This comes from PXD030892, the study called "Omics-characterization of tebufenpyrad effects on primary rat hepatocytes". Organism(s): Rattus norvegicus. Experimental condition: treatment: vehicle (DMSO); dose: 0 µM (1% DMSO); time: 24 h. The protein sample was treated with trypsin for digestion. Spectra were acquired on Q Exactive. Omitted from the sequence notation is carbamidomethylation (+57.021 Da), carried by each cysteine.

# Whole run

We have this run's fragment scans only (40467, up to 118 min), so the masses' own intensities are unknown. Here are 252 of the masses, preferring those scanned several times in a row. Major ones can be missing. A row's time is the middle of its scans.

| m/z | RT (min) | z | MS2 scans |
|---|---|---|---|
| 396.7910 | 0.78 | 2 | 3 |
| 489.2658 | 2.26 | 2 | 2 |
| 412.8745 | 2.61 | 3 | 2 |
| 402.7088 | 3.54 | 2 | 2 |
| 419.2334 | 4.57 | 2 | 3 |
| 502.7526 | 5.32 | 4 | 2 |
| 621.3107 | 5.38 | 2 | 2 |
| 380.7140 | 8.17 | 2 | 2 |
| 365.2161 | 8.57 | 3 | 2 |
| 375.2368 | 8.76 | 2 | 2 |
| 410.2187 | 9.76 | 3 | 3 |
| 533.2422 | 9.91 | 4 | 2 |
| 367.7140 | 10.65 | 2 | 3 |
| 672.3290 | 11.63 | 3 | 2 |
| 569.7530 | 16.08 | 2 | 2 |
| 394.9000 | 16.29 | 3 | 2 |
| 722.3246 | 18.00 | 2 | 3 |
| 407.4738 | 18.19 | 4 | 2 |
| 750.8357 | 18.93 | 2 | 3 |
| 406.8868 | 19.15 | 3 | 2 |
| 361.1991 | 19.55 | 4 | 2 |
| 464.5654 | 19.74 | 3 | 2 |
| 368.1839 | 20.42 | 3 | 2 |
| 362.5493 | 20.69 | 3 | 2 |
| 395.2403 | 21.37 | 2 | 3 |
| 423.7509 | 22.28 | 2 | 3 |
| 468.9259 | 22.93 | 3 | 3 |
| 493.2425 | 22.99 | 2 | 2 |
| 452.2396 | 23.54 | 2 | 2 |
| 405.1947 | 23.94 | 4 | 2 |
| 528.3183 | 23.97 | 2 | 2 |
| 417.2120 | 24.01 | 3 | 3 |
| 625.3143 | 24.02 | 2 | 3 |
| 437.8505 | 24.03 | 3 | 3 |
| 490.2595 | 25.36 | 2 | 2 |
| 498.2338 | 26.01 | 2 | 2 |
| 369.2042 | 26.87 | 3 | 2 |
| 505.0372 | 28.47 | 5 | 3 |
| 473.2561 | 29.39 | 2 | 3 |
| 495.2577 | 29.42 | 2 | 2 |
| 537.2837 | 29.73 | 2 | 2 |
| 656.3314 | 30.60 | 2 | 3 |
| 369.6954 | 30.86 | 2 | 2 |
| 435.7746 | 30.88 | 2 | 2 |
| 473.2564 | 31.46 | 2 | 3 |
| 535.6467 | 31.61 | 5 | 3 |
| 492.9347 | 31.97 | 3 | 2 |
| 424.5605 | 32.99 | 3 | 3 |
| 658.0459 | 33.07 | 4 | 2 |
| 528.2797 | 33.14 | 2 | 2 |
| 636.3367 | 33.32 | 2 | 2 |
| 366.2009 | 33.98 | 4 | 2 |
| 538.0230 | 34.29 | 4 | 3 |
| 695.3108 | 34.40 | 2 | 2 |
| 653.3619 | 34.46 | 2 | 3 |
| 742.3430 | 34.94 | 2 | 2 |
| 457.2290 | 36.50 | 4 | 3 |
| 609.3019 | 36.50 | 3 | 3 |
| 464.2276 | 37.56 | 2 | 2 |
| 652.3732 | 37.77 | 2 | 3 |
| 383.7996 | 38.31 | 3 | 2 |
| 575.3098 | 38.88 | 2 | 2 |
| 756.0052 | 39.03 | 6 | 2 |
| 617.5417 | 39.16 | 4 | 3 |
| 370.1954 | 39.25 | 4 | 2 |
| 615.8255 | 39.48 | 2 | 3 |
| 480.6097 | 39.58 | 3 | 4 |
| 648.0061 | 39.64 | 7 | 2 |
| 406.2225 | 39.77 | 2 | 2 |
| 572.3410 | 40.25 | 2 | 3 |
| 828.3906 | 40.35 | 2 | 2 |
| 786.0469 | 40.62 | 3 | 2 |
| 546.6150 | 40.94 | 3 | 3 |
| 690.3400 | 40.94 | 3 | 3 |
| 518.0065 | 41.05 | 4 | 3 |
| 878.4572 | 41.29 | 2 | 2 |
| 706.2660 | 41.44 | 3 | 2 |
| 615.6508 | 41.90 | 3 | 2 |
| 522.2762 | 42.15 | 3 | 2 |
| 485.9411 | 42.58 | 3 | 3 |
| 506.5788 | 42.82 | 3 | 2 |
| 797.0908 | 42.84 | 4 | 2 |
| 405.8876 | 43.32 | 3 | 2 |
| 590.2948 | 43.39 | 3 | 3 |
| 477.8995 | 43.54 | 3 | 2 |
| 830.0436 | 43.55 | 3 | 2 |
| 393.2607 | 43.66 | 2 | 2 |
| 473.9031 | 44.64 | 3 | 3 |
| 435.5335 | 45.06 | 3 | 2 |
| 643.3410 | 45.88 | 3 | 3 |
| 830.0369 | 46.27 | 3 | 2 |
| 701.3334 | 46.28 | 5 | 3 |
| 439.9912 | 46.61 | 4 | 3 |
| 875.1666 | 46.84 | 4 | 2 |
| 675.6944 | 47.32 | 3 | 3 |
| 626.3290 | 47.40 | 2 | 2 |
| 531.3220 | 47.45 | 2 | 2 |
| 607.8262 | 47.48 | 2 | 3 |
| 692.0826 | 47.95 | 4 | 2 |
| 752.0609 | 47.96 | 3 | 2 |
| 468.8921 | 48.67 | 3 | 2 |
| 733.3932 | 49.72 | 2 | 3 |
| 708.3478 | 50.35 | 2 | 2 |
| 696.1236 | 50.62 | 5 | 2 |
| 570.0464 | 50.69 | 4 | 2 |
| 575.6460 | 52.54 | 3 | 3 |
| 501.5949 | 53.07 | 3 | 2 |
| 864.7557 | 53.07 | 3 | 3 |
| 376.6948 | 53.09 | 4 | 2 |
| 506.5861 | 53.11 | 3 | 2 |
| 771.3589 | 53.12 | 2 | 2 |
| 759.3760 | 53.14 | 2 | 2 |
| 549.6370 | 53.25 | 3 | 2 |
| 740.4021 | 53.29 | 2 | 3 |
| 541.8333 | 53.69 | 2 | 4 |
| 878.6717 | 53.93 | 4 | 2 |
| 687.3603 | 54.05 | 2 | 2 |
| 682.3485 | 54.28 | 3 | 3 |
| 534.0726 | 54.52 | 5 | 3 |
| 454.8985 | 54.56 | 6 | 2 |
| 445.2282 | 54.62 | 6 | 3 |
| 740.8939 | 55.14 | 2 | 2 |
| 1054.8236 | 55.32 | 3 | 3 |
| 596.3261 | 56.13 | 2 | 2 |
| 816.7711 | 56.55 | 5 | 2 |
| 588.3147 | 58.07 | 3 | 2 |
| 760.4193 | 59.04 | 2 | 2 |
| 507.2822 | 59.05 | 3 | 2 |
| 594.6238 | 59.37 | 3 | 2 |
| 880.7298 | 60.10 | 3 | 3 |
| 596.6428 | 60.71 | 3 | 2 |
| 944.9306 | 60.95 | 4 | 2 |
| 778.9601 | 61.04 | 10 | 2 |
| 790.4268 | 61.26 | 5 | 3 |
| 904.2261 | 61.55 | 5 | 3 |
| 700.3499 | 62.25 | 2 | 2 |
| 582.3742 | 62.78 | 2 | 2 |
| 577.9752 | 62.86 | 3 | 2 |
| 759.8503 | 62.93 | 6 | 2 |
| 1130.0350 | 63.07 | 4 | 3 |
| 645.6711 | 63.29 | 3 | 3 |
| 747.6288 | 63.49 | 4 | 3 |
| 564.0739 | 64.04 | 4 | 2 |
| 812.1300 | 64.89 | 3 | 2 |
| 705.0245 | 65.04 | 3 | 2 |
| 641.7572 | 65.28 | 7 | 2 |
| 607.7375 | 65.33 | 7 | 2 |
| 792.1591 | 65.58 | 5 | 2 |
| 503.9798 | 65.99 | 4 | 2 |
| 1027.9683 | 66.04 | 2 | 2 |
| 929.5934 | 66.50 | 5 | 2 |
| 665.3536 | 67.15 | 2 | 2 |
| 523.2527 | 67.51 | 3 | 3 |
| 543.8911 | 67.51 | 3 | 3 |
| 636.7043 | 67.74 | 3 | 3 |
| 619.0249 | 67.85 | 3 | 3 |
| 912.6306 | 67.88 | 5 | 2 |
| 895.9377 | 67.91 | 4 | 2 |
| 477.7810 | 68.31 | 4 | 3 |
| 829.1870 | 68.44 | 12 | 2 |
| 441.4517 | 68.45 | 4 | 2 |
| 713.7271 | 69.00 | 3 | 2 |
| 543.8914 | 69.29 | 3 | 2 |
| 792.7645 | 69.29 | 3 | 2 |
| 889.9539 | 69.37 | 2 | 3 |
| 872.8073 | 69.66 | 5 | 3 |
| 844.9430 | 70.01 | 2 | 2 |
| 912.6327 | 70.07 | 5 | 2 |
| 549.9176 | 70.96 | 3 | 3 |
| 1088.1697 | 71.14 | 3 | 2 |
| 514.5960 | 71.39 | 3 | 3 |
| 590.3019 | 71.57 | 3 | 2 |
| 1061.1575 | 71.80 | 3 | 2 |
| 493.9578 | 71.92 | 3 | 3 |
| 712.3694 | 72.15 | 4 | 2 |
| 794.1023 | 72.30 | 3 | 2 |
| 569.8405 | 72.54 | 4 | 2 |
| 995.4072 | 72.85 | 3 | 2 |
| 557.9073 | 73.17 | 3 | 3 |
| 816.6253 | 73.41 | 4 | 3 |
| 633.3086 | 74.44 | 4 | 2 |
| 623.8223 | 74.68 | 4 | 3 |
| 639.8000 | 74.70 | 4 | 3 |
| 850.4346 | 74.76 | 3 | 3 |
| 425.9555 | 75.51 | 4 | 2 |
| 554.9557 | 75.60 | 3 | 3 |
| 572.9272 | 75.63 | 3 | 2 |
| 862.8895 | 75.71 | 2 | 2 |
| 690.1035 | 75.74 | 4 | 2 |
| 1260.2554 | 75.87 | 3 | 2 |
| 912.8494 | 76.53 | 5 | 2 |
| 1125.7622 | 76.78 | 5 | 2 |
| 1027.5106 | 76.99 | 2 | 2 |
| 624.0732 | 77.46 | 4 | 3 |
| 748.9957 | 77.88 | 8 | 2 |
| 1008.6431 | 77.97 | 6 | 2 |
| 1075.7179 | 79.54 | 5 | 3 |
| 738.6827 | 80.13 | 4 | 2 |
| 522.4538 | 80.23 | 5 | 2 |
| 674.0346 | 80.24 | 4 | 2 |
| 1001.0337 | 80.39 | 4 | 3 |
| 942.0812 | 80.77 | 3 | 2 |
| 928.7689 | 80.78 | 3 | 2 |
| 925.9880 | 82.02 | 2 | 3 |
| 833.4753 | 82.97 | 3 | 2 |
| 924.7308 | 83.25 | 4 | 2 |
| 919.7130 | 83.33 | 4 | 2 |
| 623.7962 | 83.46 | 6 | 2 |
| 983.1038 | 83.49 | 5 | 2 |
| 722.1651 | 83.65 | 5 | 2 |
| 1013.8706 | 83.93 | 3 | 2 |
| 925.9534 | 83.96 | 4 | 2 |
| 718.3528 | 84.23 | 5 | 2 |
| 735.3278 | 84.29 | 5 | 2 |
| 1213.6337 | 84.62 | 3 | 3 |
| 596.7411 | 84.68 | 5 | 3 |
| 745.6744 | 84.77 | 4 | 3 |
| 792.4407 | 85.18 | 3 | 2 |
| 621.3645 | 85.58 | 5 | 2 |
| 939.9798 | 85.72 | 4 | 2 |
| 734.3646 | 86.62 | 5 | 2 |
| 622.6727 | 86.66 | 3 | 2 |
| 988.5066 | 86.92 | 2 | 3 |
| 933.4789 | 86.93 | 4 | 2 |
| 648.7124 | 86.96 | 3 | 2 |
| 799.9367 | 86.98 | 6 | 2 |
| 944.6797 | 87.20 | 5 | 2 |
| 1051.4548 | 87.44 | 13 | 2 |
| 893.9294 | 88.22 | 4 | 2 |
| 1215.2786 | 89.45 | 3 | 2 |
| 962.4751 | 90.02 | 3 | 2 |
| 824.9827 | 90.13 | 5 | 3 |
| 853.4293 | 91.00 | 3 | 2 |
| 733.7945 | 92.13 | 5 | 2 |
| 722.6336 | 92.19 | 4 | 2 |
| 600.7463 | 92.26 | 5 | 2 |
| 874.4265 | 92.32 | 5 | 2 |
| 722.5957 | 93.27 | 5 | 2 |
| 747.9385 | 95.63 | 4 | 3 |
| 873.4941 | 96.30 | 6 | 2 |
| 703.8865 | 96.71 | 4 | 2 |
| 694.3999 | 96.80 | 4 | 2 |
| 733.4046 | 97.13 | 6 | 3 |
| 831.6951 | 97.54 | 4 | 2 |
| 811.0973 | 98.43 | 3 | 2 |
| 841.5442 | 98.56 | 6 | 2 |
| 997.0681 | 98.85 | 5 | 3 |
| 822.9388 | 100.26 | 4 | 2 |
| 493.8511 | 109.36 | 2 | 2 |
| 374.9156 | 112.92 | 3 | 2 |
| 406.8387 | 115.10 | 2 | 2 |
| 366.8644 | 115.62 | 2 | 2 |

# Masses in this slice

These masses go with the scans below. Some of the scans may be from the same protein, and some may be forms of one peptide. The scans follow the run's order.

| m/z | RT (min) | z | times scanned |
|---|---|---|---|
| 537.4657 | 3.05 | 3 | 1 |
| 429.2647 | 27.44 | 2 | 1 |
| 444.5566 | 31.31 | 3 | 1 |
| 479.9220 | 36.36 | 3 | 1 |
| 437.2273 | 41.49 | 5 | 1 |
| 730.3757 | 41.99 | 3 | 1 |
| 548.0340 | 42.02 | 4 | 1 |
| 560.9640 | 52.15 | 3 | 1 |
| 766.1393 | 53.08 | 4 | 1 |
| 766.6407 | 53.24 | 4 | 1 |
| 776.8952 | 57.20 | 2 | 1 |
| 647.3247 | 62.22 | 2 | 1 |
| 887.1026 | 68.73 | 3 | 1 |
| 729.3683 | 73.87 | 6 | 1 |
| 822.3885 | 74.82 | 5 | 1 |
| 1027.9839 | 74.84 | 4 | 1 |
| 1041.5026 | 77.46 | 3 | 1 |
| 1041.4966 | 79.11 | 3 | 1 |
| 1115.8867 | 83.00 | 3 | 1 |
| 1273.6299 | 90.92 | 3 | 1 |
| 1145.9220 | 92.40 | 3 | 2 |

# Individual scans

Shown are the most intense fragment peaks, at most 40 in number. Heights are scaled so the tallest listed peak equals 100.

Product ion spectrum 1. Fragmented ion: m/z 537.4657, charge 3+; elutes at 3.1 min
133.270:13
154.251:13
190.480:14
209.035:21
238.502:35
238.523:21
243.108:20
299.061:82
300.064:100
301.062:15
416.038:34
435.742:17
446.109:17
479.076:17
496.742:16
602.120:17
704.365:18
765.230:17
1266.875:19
Assigned peaks: none made
First choice: no reliable match

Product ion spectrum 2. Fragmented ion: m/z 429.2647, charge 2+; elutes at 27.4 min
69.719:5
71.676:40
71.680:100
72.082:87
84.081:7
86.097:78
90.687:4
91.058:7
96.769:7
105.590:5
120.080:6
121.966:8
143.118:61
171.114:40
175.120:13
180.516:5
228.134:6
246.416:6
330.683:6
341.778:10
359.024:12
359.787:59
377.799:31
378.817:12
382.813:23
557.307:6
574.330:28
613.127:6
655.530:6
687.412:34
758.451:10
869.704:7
Assigned peaks:
mz,ion
72.082,imm(V)
86.097,imm(L/I)
143.118,a2
171.114,b2
687.412,y6
574.330,y5
175.120,y1
758.451,y7
557.307,y5-NH3
228.134,int LN
First choice: VALNTLAR
Match probability: 0.80
Close rivals: anything else, probability 0.20
From: Nicotinate-nucleotide pyrophosphorylase [carboxylating] (Qprt, Q5I0M2), if the peptide is right

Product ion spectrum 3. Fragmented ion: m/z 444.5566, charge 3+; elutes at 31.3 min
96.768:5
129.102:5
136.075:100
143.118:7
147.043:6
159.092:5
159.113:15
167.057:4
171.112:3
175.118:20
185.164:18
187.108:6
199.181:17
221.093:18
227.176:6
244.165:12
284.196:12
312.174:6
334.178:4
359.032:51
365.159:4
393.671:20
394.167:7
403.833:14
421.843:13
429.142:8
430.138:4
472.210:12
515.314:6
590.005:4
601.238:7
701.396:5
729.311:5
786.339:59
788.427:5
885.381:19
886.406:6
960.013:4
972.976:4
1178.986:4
Assigned peaks:
mz,ion
136.075,imm(Y)
786.339,y7
175.118,y1
393.671,y7 2+
221.093,b2
199.181,int LL-CO
472.210,y3
284.196,int GLL
143.118,int GL-CO
227.176,int LL
729.311,y6
365.159,y6 2+
334.178,b3
171.112,int GL
First choice: YGLLVGGAECHR
Match probability: 0.99
Close rivals: none
From: Nicotinate-nucleotide pyrophosphorylase [carboxylating] (Qprt, Q5I0M2)

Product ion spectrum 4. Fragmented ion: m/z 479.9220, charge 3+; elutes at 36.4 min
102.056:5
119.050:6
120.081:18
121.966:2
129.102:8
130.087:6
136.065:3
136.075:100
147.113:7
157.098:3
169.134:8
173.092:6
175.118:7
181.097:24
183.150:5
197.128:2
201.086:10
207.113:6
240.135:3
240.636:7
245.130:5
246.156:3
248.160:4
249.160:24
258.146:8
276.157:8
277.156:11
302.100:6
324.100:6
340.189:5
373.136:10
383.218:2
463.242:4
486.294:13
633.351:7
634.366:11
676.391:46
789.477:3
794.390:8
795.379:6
Assigned peaks:
mz,ion
136.075,imm(Y)
676.391,y6
249.160,a2
277.156,b2
201.086,int AE
373.136,int AEGD
169.134,int PV-CO
240.636,y4 2+
175.118,y1
173.092,int AE-CO
302.100,int EGD
102.056,imm(E)
463.242,y4-NH3
246.156,y2
789.477,y7
383.218,y3
197.128,int PV
First choice: LYAEGDIPVPHAR
Match probability: 0.99
Close rivals: none
From: Nicotinate-nucleotide pyrophosphorylase [carboxylating] (Qprt, Q5I0M2)

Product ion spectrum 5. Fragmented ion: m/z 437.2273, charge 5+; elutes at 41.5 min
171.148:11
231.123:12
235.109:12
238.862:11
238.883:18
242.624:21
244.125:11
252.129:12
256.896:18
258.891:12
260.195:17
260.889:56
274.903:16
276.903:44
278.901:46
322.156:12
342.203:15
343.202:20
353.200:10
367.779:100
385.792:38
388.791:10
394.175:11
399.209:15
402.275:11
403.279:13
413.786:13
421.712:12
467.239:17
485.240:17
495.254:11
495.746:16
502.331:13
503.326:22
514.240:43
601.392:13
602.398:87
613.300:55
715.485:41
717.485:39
Assigned peaks:
mz,ion
613.300,y5
514.240,y4
399.209,y3
421.712,b7 2+
495.254,b8 2+
First choice: KHPVHQDFLGFYVVDSHR via the M+1 peak
Match probability: 0.70
Close rivals: anything else, probability 0.30
From: Inter-alpha-trypsin inhibitor heavy chain H3 (Itih3, Q63416), if the peptide is right

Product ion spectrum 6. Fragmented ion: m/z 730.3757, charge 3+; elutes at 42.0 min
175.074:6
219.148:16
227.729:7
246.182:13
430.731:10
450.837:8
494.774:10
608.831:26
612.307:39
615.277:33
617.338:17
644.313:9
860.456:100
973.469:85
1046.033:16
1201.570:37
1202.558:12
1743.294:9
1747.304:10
Assigned peaks:
mz,ion
860.456,y8
973.469,b9
1201.570,b11
615.277,int PDATMV
608.831,y11 2+
617.338,b5
219.148,a2
246.182,y2
494.774,y9 2+
430.731,y8 2+
First choice: VFDVRPGSDPMKPDATMVVK
Match probability: 0.90
Close rivals: none
From: Inter-alpha-trypsin inhibitor heavy chain H3 (Itih3, Q63416)

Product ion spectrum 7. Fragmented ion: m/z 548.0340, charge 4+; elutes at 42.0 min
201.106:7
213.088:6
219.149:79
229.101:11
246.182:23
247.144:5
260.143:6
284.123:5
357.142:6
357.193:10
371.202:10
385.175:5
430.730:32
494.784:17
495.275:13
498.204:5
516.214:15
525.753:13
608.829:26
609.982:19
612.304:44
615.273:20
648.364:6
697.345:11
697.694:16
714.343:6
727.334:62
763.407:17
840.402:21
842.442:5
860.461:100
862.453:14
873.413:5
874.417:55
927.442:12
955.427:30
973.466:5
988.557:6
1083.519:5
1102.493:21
Same neutral mass as scan 6, in a different charge state and at about the same time. Recurring here: scan 6's b9, y2, y8, y8 2+, y9 2+ and y11 2+.
Assigned peaks:
mz,ion
860.461,y8
219.149,a2
430.730,y8 2+
608.829,y11 2+
246.182,y2
609.982,y17 3+
763.407,y7
494.784,y9 2+
516.214,int PDATM
229.101,int PM
697.345,y19 3+
371.202,int DVR
357.193,int PMK
201.106,int PM-CO
357.142,int PGSD
988.557,y9
213.088,int DP
260.143,int MK
648.364,y6
247.144,b2
973.466,b9
284.123,int PDA
842.442,y8-H2O
385.175,int PDAT
First choice: VFDVRPGSDPMKPDATMVVK
Match probability: 0.90
Close rivals: none
From: Inter-alpha-trypsin inhibitor heavy chain H3 (Itih3, Q63416)

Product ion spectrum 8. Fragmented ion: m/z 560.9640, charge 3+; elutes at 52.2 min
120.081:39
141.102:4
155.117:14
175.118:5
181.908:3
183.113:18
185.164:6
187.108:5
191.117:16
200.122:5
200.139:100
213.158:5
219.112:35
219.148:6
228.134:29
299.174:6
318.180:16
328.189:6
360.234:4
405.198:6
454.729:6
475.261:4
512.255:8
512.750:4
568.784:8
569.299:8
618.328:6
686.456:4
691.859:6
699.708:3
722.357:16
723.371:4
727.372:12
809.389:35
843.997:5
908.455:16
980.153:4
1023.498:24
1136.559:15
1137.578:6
Assigned peaks:
mz,ion
200.139,a2
120.081,imm(F)
809.389,y8
219.112,int AF
228.134,b2
1023.498,y10
318.180,int AFV
191.117,int AF-CO
908.455,y9
722.357,y7
1136.559,y11
727.372,y14 2+
512.255,y10 2+
568.784,y11 2+
405.198,y8 2+
618.328,y12 2+
454.729,y9 2+
299.174,b3
691.859,y13 2+
185.164,int VI-CO
213.158,int VI
187.108,int VS
360.234,y3
First choice: NIAFVIDVSGSMSGRK
Match probability: 0.99
Close rivals: none
From: Inter-alpha-trypsin inhibitor heavy chain H3 (Itih3, Q63416)

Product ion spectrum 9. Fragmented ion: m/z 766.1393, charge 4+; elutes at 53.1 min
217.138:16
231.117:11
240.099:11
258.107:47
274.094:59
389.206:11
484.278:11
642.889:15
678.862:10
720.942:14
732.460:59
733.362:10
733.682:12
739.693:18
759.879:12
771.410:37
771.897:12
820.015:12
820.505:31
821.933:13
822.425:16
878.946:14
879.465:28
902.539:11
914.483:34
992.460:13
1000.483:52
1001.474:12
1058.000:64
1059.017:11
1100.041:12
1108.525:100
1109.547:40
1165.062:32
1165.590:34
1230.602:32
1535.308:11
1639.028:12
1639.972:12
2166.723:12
Assigned peaks:
mz,ion
1108.525,y20 2+
1058.000,y19 2+
1000.483,y18 2+
258.107,b3-H2O
771.410,y13 2+
914.483,y16 2+
1165.062,y21 2+
1230.602,y22 2+
878.946,y15 2+
821.933,y14 2+
389.206,b4
231.117,int VM
484.278,b5-H2O
First choice: STSILVMLTDGDANTGESRPEKIQENVR via the M+1 peak
Match probability: 0.90
Close rivals: none
From: Inter-alpha-trypsin inhibitor heavy chain H3 (Itih3, Q63416)

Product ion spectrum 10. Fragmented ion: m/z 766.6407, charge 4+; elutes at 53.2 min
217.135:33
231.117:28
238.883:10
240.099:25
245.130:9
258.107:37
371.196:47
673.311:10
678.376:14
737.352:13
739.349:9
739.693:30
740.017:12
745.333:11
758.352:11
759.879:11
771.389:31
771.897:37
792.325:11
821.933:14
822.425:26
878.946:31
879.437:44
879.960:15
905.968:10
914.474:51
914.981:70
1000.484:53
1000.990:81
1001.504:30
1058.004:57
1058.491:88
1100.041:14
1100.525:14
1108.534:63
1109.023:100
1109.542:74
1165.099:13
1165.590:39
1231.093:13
Assigned peaks:
mz,ion
1000.990,y18 2+ M+1
914.981,y16 2+ M+1
1108.534,y20 2+
1058.004,y19 2+
1000.484,y18 2+
914.474,y16 2+
371.196,b4-H2O
258.107,b3-H2O
878.946,y15 2+
678.376,y11 2+
821.933,y14 2+
905.968,y16-NH3 2+
739.349,y20 3+
First choice: STSILVMLTDGDANTGESRPEKIQENVR via the M+3 peak
Match probability: 0.85
Close rivals: anything else, probability 0.15
From: Inter-alpha-trypsin inhibitor heavy chain H3 (Itih3, Q63416)

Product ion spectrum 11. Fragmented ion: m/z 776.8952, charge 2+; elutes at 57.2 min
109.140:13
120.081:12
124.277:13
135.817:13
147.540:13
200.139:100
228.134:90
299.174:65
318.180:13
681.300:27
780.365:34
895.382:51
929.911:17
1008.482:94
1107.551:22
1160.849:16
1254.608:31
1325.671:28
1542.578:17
Compared with scan 8, this peptide measures about 128.09 Da lighter. The peaks in common include scan 8's b2 and b3. Moved by the same mass: that scan's y8 to 681.300 (y7 here), y9 to 780.365 (y8 here), y11 to 1008.482 (y10 here).
Assigned peaks:
mz,ion
200.139,a2
1008.482,y10
228.134,b2
299.174,b3
895.382,y9
780.365,y8
1254.608,y12
1325.671,y13
681.300,y7
1107.551,y11
318.180,int AFV
120.081,imm(F)
First choice: NIAFVIDVSGSMSGR
Match probability: 0.99
Close rivals: none
From: Inter-alpha-trypsin inhibitor heavy chain H3 (Itih3, Q63416)

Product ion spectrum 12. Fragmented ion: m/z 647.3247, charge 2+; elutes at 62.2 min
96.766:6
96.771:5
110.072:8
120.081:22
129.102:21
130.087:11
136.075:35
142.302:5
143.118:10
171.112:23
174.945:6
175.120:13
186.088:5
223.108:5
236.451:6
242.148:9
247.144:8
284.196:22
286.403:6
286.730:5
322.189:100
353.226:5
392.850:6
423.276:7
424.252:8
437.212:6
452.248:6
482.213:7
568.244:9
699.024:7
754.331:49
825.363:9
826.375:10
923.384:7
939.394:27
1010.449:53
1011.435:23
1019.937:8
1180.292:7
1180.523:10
Assigned peaks:
mz,ion
322.189,y2
1010.449,y8
754.331,y5
171.112,b2
284.196,b3
120.081,imm(F)
175.120,y1
143.118,a2
825.363,y6
568.244,y4
242.148,int GIA
452.248,b5-NH3
437.212,y3
186.088,int AN
First choice: LGIANAWMDFR
Match probability: 0.99
Close rivals: none
From: Inter-alpha-trypsin inhibitor heavy chain H3 (Itih3, Q63416)

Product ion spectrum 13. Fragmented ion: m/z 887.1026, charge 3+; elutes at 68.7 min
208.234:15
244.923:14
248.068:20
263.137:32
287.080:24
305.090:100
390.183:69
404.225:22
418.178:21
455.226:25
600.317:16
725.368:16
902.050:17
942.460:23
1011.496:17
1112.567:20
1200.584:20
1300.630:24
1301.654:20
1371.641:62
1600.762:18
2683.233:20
Assigned peaks:
mz,ion
305.090,b3
1371.641,y14
1300.630,y13
287.080,b3-H2O
404.225,y4
418.178,b4
1112.567,y11
248.068,b2
1011.496,y10
First choice: CSGIASAAATAVEVATSTGWAGHVAGTR
Match probability: 0.90
Close rivals: none
From: Nicotinate-nucleotide pyrophosphorylase [carboxylating] (Qprt, Q5I0M2)

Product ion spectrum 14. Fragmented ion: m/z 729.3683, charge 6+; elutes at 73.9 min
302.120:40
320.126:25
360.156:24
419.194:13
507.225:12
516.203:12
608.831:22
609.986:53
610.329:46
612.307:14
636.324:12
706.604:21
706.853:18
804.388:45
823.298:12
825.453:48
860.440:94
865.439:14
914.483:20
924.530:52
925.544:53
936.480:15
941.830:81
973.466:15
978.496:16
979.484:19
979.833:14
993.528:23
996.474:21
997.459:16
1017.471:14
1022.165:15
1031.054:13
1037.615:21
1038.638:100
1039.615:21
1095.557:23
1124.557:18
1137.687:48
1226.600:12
Assigned peaks:
mz,ion
860.440,y8
941.830,y25 3+
609.986,y17 3+
320.126,b6-NH3 2+
360.156,int PFD
608.831,y11 2+
996.474,b10
914.483,y17 2+
979.484,b10-NH3
1124.557,b11
978.496,b10-H2O
507.225,int PFDF
636.324,b12 2+
First choice: MSAQTHGLLGQFFQPFDFKVFDVRPGSDPMKPDATMVVK via the M+2 peak
Match probability: 0.35
Close rivals: anything else, probability 0.65
From: Inter-alpha-trypsin inhibitor heavy chain H3 (Itih3, Q63416), if the peptide is right

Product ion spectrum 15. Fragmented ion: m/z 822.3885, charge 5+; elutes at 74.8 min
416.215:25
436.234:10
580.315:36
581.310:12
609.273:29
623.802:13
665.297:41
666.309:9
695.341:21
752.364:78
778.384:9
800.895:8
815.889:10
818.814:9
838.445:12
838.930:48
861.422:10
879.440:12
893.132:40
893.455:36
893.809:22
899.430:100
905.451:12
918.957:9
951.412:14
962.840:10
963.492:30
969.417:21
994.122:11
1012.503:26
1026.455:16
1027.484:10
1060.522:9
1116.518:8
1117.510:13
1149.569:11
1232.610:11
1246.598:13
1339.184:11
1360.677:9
Assigned peaks:
mz,ion
899.430,y7
752.364,y6
665.297,b7
580.315,y4
1012.503,y8
695.341,y5
1117.510,b20 2+
879.440,b9
1232.610,y10
1027.484,y26 3+
861.422,b9-H2O
436.234,b5
778.384,b8
1360.677,y11
800.895,y13-NH3 2+
First choice: GHGALNDLTFTEEVDMKEMDAALKEQGYIFGDYIER via the M+2 peak
Match probability: 0.80
Close rivals: GHGALNDLTFTEEVDMKEMDAALKEQ[Deamidated]GYIFGDYIER via the M+1 peak, probability 0.10
A deamidated peptide is hard to tell from a heavier isotope of the unmodified one.
From: Inter-alpha-trypsin inhibitor heavy chain H3 (Itih3, Q63416)

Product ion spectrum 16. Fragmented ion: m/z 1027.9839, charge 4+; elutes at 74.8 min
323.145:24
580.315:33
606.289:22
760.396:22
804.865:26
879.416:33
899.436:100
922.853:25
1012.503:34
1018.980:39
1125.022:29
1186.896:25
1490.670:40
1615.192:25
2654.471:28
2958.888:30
Assigned peaks:
mz,ion
899.436,y7
1490.670,y12
1012.503,y8
580.315,y4
879.416,b9
1125.022,y19 2+
323.145,b4
First choice: GHGALNDLTFTEEVDMKEMDAALKEQ[Deamidated]GYIFGDYIER via the M+2 peak
Match probability: 0.55
Close rivals: anything else, probability 0.45
From: Inter-alpha-trypsin inhibitor heavy chain H3 (Itih3, Q63416), if the peptide is right

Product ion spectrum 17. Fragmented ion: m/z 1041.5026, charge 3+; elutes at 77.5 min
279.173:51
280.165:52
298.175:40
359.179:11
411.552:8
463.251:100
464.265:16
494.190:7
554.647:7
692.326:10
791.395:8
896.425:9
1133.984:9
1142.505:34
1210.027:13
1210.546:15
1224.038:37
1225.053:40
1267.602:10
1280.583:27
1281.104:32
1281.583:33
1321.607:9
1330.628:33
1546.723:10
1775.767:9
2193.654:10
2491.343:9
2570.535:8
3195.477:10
Assigned peaks:
mz,ion
463.251,y4
280.165,int PSL-H2O
279.173,y2
298.175,int PSL
1224.038,b21 2+
1142.505,b20 2+
1280.583,b22 2+
359.179,b3
692.326,b5
1133.984,b20-NH3 2+
1321.607,b23-NH3 2+
791.395,b6
First choice: VVCWFVHNNGEGFIDGVHTDYIVPSLF via the M+1 peak
Match probability: 0.90
Close rivals: none
From: Inter-alpha-trypsin inhibitor heavy chain H3 (Itih3, Q63416)

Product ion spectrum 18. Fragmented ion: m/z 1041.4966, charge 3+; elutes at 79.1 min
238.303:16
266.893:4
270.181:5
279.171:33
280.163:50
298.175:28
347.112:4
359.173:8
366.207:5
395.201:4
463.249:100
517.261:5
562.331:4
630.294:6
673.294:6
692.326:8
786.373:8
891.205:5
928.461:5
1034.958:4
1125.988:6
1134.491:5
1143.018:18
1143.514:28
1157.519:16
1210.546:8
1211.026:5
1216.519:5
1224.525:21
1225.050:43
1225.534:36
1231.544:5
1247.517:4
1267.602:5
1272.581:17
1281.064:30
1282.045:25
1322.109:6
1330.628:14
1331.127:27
Assigned peaks:
mz,ion
463.249,y4
279.171,y2
1281.064,b22 2+
298.175,int PSL
1143.514,b20 2+ M+1
1331.127,b23 2+ M+1
1224.525,b21 2+
1143.018,b20 2+
1272.581,b22-NH3 2+
1157.519,b9
1330.628,b23 2+
359.173,b3
692.326,b5
1322.109,b23-NH3 2+
928.461,b7
366.207,y3
1134.491,b20-NH3 2+
562.331,y5
1034.958,b18 2+
First choice: VVCWFVHNN[Deamidated]GEGFIDGVHTDYIVPSLF
Match probability: 0.80
Close rivals: VVCWFVHN[Deamidated]NGEGFIDGVHTDYIVPSLF, probability 0.10
Too few site-determining ions to place the modification firmly.
From: Inter-alpha-trypsin inhibitor heavy chain H3 (Itih3, Q63416)

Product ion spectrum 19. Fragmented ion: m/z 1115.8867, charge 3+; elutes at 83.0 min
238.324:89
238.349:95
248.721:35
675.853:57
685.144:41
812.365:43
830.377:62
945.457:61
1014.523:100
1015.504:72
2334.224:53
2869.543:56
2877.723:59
Assigned peaks:
mz,ion
1014.523,y9
830.377,y7
812.365,y7-H2O
First choice: FPLYNLGFGNNLNYNFLESLALENHGFAR via the M+1 peak
Match probability: 0.30
Close rivals: FPLYNLGFGNNLN[Deamidated]YNFLESLALENHGFAR, probability 0.05; FPLYNLGFGNNLNYN[Deamidated]FLESLALENHGFAR, probability 0.05; FPLYNLGFGNN[Deamidated]LNYNFLESLALENHGFAR, probability 0.05; anything else, probability 0.55
A deamidated peptide is hard to tell from a heavier isotope of the unmodified one.
From: Inter-alpha-trypsin inhibitor heavy chain H3 (Itih3, Q63416), if the peptide is right

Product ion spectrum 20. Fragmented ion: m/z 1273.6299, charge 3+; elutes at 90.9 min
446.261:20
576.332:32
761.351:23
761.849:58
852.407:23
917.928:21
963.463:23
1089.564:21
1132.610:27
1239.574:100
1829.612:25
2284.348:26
Assigned peaks:
mz,ion
1239.574,b10
761.849,b13 2+ M+1
576.332,y6
1132.610,y11
852.407,b15-H2O 2+
963.463,b8
761.351,b13 2+
917.928,b16-H2O 2+
First choice: HFEIDAHIFEPQGISMLDADASFITNDLLGSALTK via the M+2 peak
Match probability: 0.50
Close rivals: HFEIDAHIFEPQ[Deamidated]GISMLDADASFITNDLLGSALTK via the M+1 peak, probability 0.05; anything else, probability 0.45
A deamidated peptide is hard to tell from a heavier isotope of the unmodified one.
From: Inter-alpha-trypsin inhibitor heavy chain H3 (Itih3, Q63416), if the peptide is right

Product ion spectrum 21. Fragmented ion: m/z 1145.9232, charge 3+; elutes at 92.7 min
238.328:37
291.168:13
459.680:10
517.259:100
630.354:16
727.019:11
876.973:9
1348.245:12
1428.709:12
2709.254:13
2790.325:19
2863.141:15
Assigned peaks:
mz,ion
517.259,y5
630.354,y6
291.168,y3
First choice: SPGVLAGRPFFDAIFTQLNCQVSWLLPEGSK via the M+1 peak
Match probability: 0.50
Close rivals: SPGVLAGRPFFDAIFTQLN[Deamidated]CQVSWLLPEGSK, probability 0.05; anything else, probability 0.45
A deamidated peptide is hard to tell from a heavier isotope of the unmodified one.
From: Nicotinate-nucleotide pyrophosphorylase [carboxylating] (Qprt, Q5I0M2), if the peptide is right

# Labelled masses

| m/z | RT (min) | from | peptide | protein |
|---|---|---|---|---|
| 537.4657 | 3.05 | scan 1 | unknown | - |
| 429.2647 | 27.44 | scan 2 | VALNTLAR (uncertain) | Qprt, if the peptide is right |
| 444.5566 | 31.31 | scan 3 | YGLLVGGAECHR | Qprt |
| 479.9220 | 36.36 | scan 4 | LYAEGDIPVPHAR | Qprt |
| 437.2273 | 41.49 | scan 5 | KHPVHQDFLGFYVVDSHR via the M+1 peak (uncertain) | Itih3, if the peptide is right |
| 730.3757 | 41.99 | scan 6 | VFDVRPGSDPMKPDATMVVK | Itih3 |
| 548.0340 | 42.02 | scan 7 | VFDVRPGSDPMKPDATMVVK | Itih3 |
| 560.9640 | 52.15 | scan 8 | NIAFVIDVSGSMSGRK | Itih3 |
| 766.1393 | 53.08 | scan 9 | STSILVMLTDGDANTGESRPEKIQENVR via the M+1 peak | Itih3 |
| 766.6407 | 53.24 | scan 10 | STSILVMLTDGDANTGESRPEKIQENVR via the M+3 peak | Itih3 |
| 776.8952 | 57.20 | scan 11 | NIAFVIDVSGSMSGR | Itih3 |
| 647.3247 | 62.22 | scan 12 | LGIANAWMDFR | Itih3 |
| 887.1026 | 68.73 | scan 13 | CSGIASAAATAVEVATSTGWAGHVAGTR | Qprt |
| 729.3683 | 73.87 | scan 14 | MSAQTHGLLGQFFQPFDFKVFDVRPGSDPMKPDATMVVK via the M+2 peak (only a guess) | Itih3, if the peptide is right |
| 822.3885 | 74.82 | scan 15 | GHGALNDLTFTEEVDMKEMDAALKEQGYIFGDYIER via the M+2 peak (uncertain) | Itih3 |
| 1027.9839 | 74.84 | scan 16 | GHGALNDLTFTEEVDMKEMDAALKEQ[Deamidated]GYIFGDYIER via the M+2 peak (uncertain) | Itih3, if the peptide is right |
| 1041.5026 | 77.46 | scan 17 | VVCWFVHNNGEGFIDGVHTDYIVPSLF via the M+1 peak | Itih3 |
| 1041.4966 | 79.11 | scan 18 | VVCWFVHNN[Deamidated]GEGFIDGVHTDYIVPSLF (site uncertain) | Itih3 |
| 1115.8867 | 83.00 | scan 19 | FPLYNLGFGNNLNYNFLESLALENHGFAR via the M+1 peak (only a guess) | Itih3, if the peptide is right |
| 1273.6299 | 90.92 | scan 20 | HFEIDAHIFEPQGISMLDADASFITNDLLGSALTK via the M+2 peak (uncertain) | Itih3, if the peptide is right |
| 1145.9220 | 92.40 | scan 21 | SPGVLAGRPFFDAIFTQLNCQVSWLLPEGSK via the M+1 peak (uncertain) | Qprt, if the peptide is right |

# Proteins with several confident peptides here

- Scans 3, 4 and 13: 3 peptides of Nicotinate-nucleotide pyrophosphorylase [carboxylating] (Qprt, Q5I0M2). These scans cover residues 111-138, 150-161 and 285-297 of its 299 residues. Scans 2 and 21 may belong here too.
- Scans 6, 7, 8, 9, 10, 11, 12, 15, 17 and 18: 7 peptides of Inter-alpha-trypsin inhibitor heavy chain H3 (Itih3, Q63416). These scans cover residues 284-299, 386-413, 521-556, 709-719, 818-837 and 861-887 of its 887 residues. Scans 5, 14, 16, 19 and 20 may belong here too.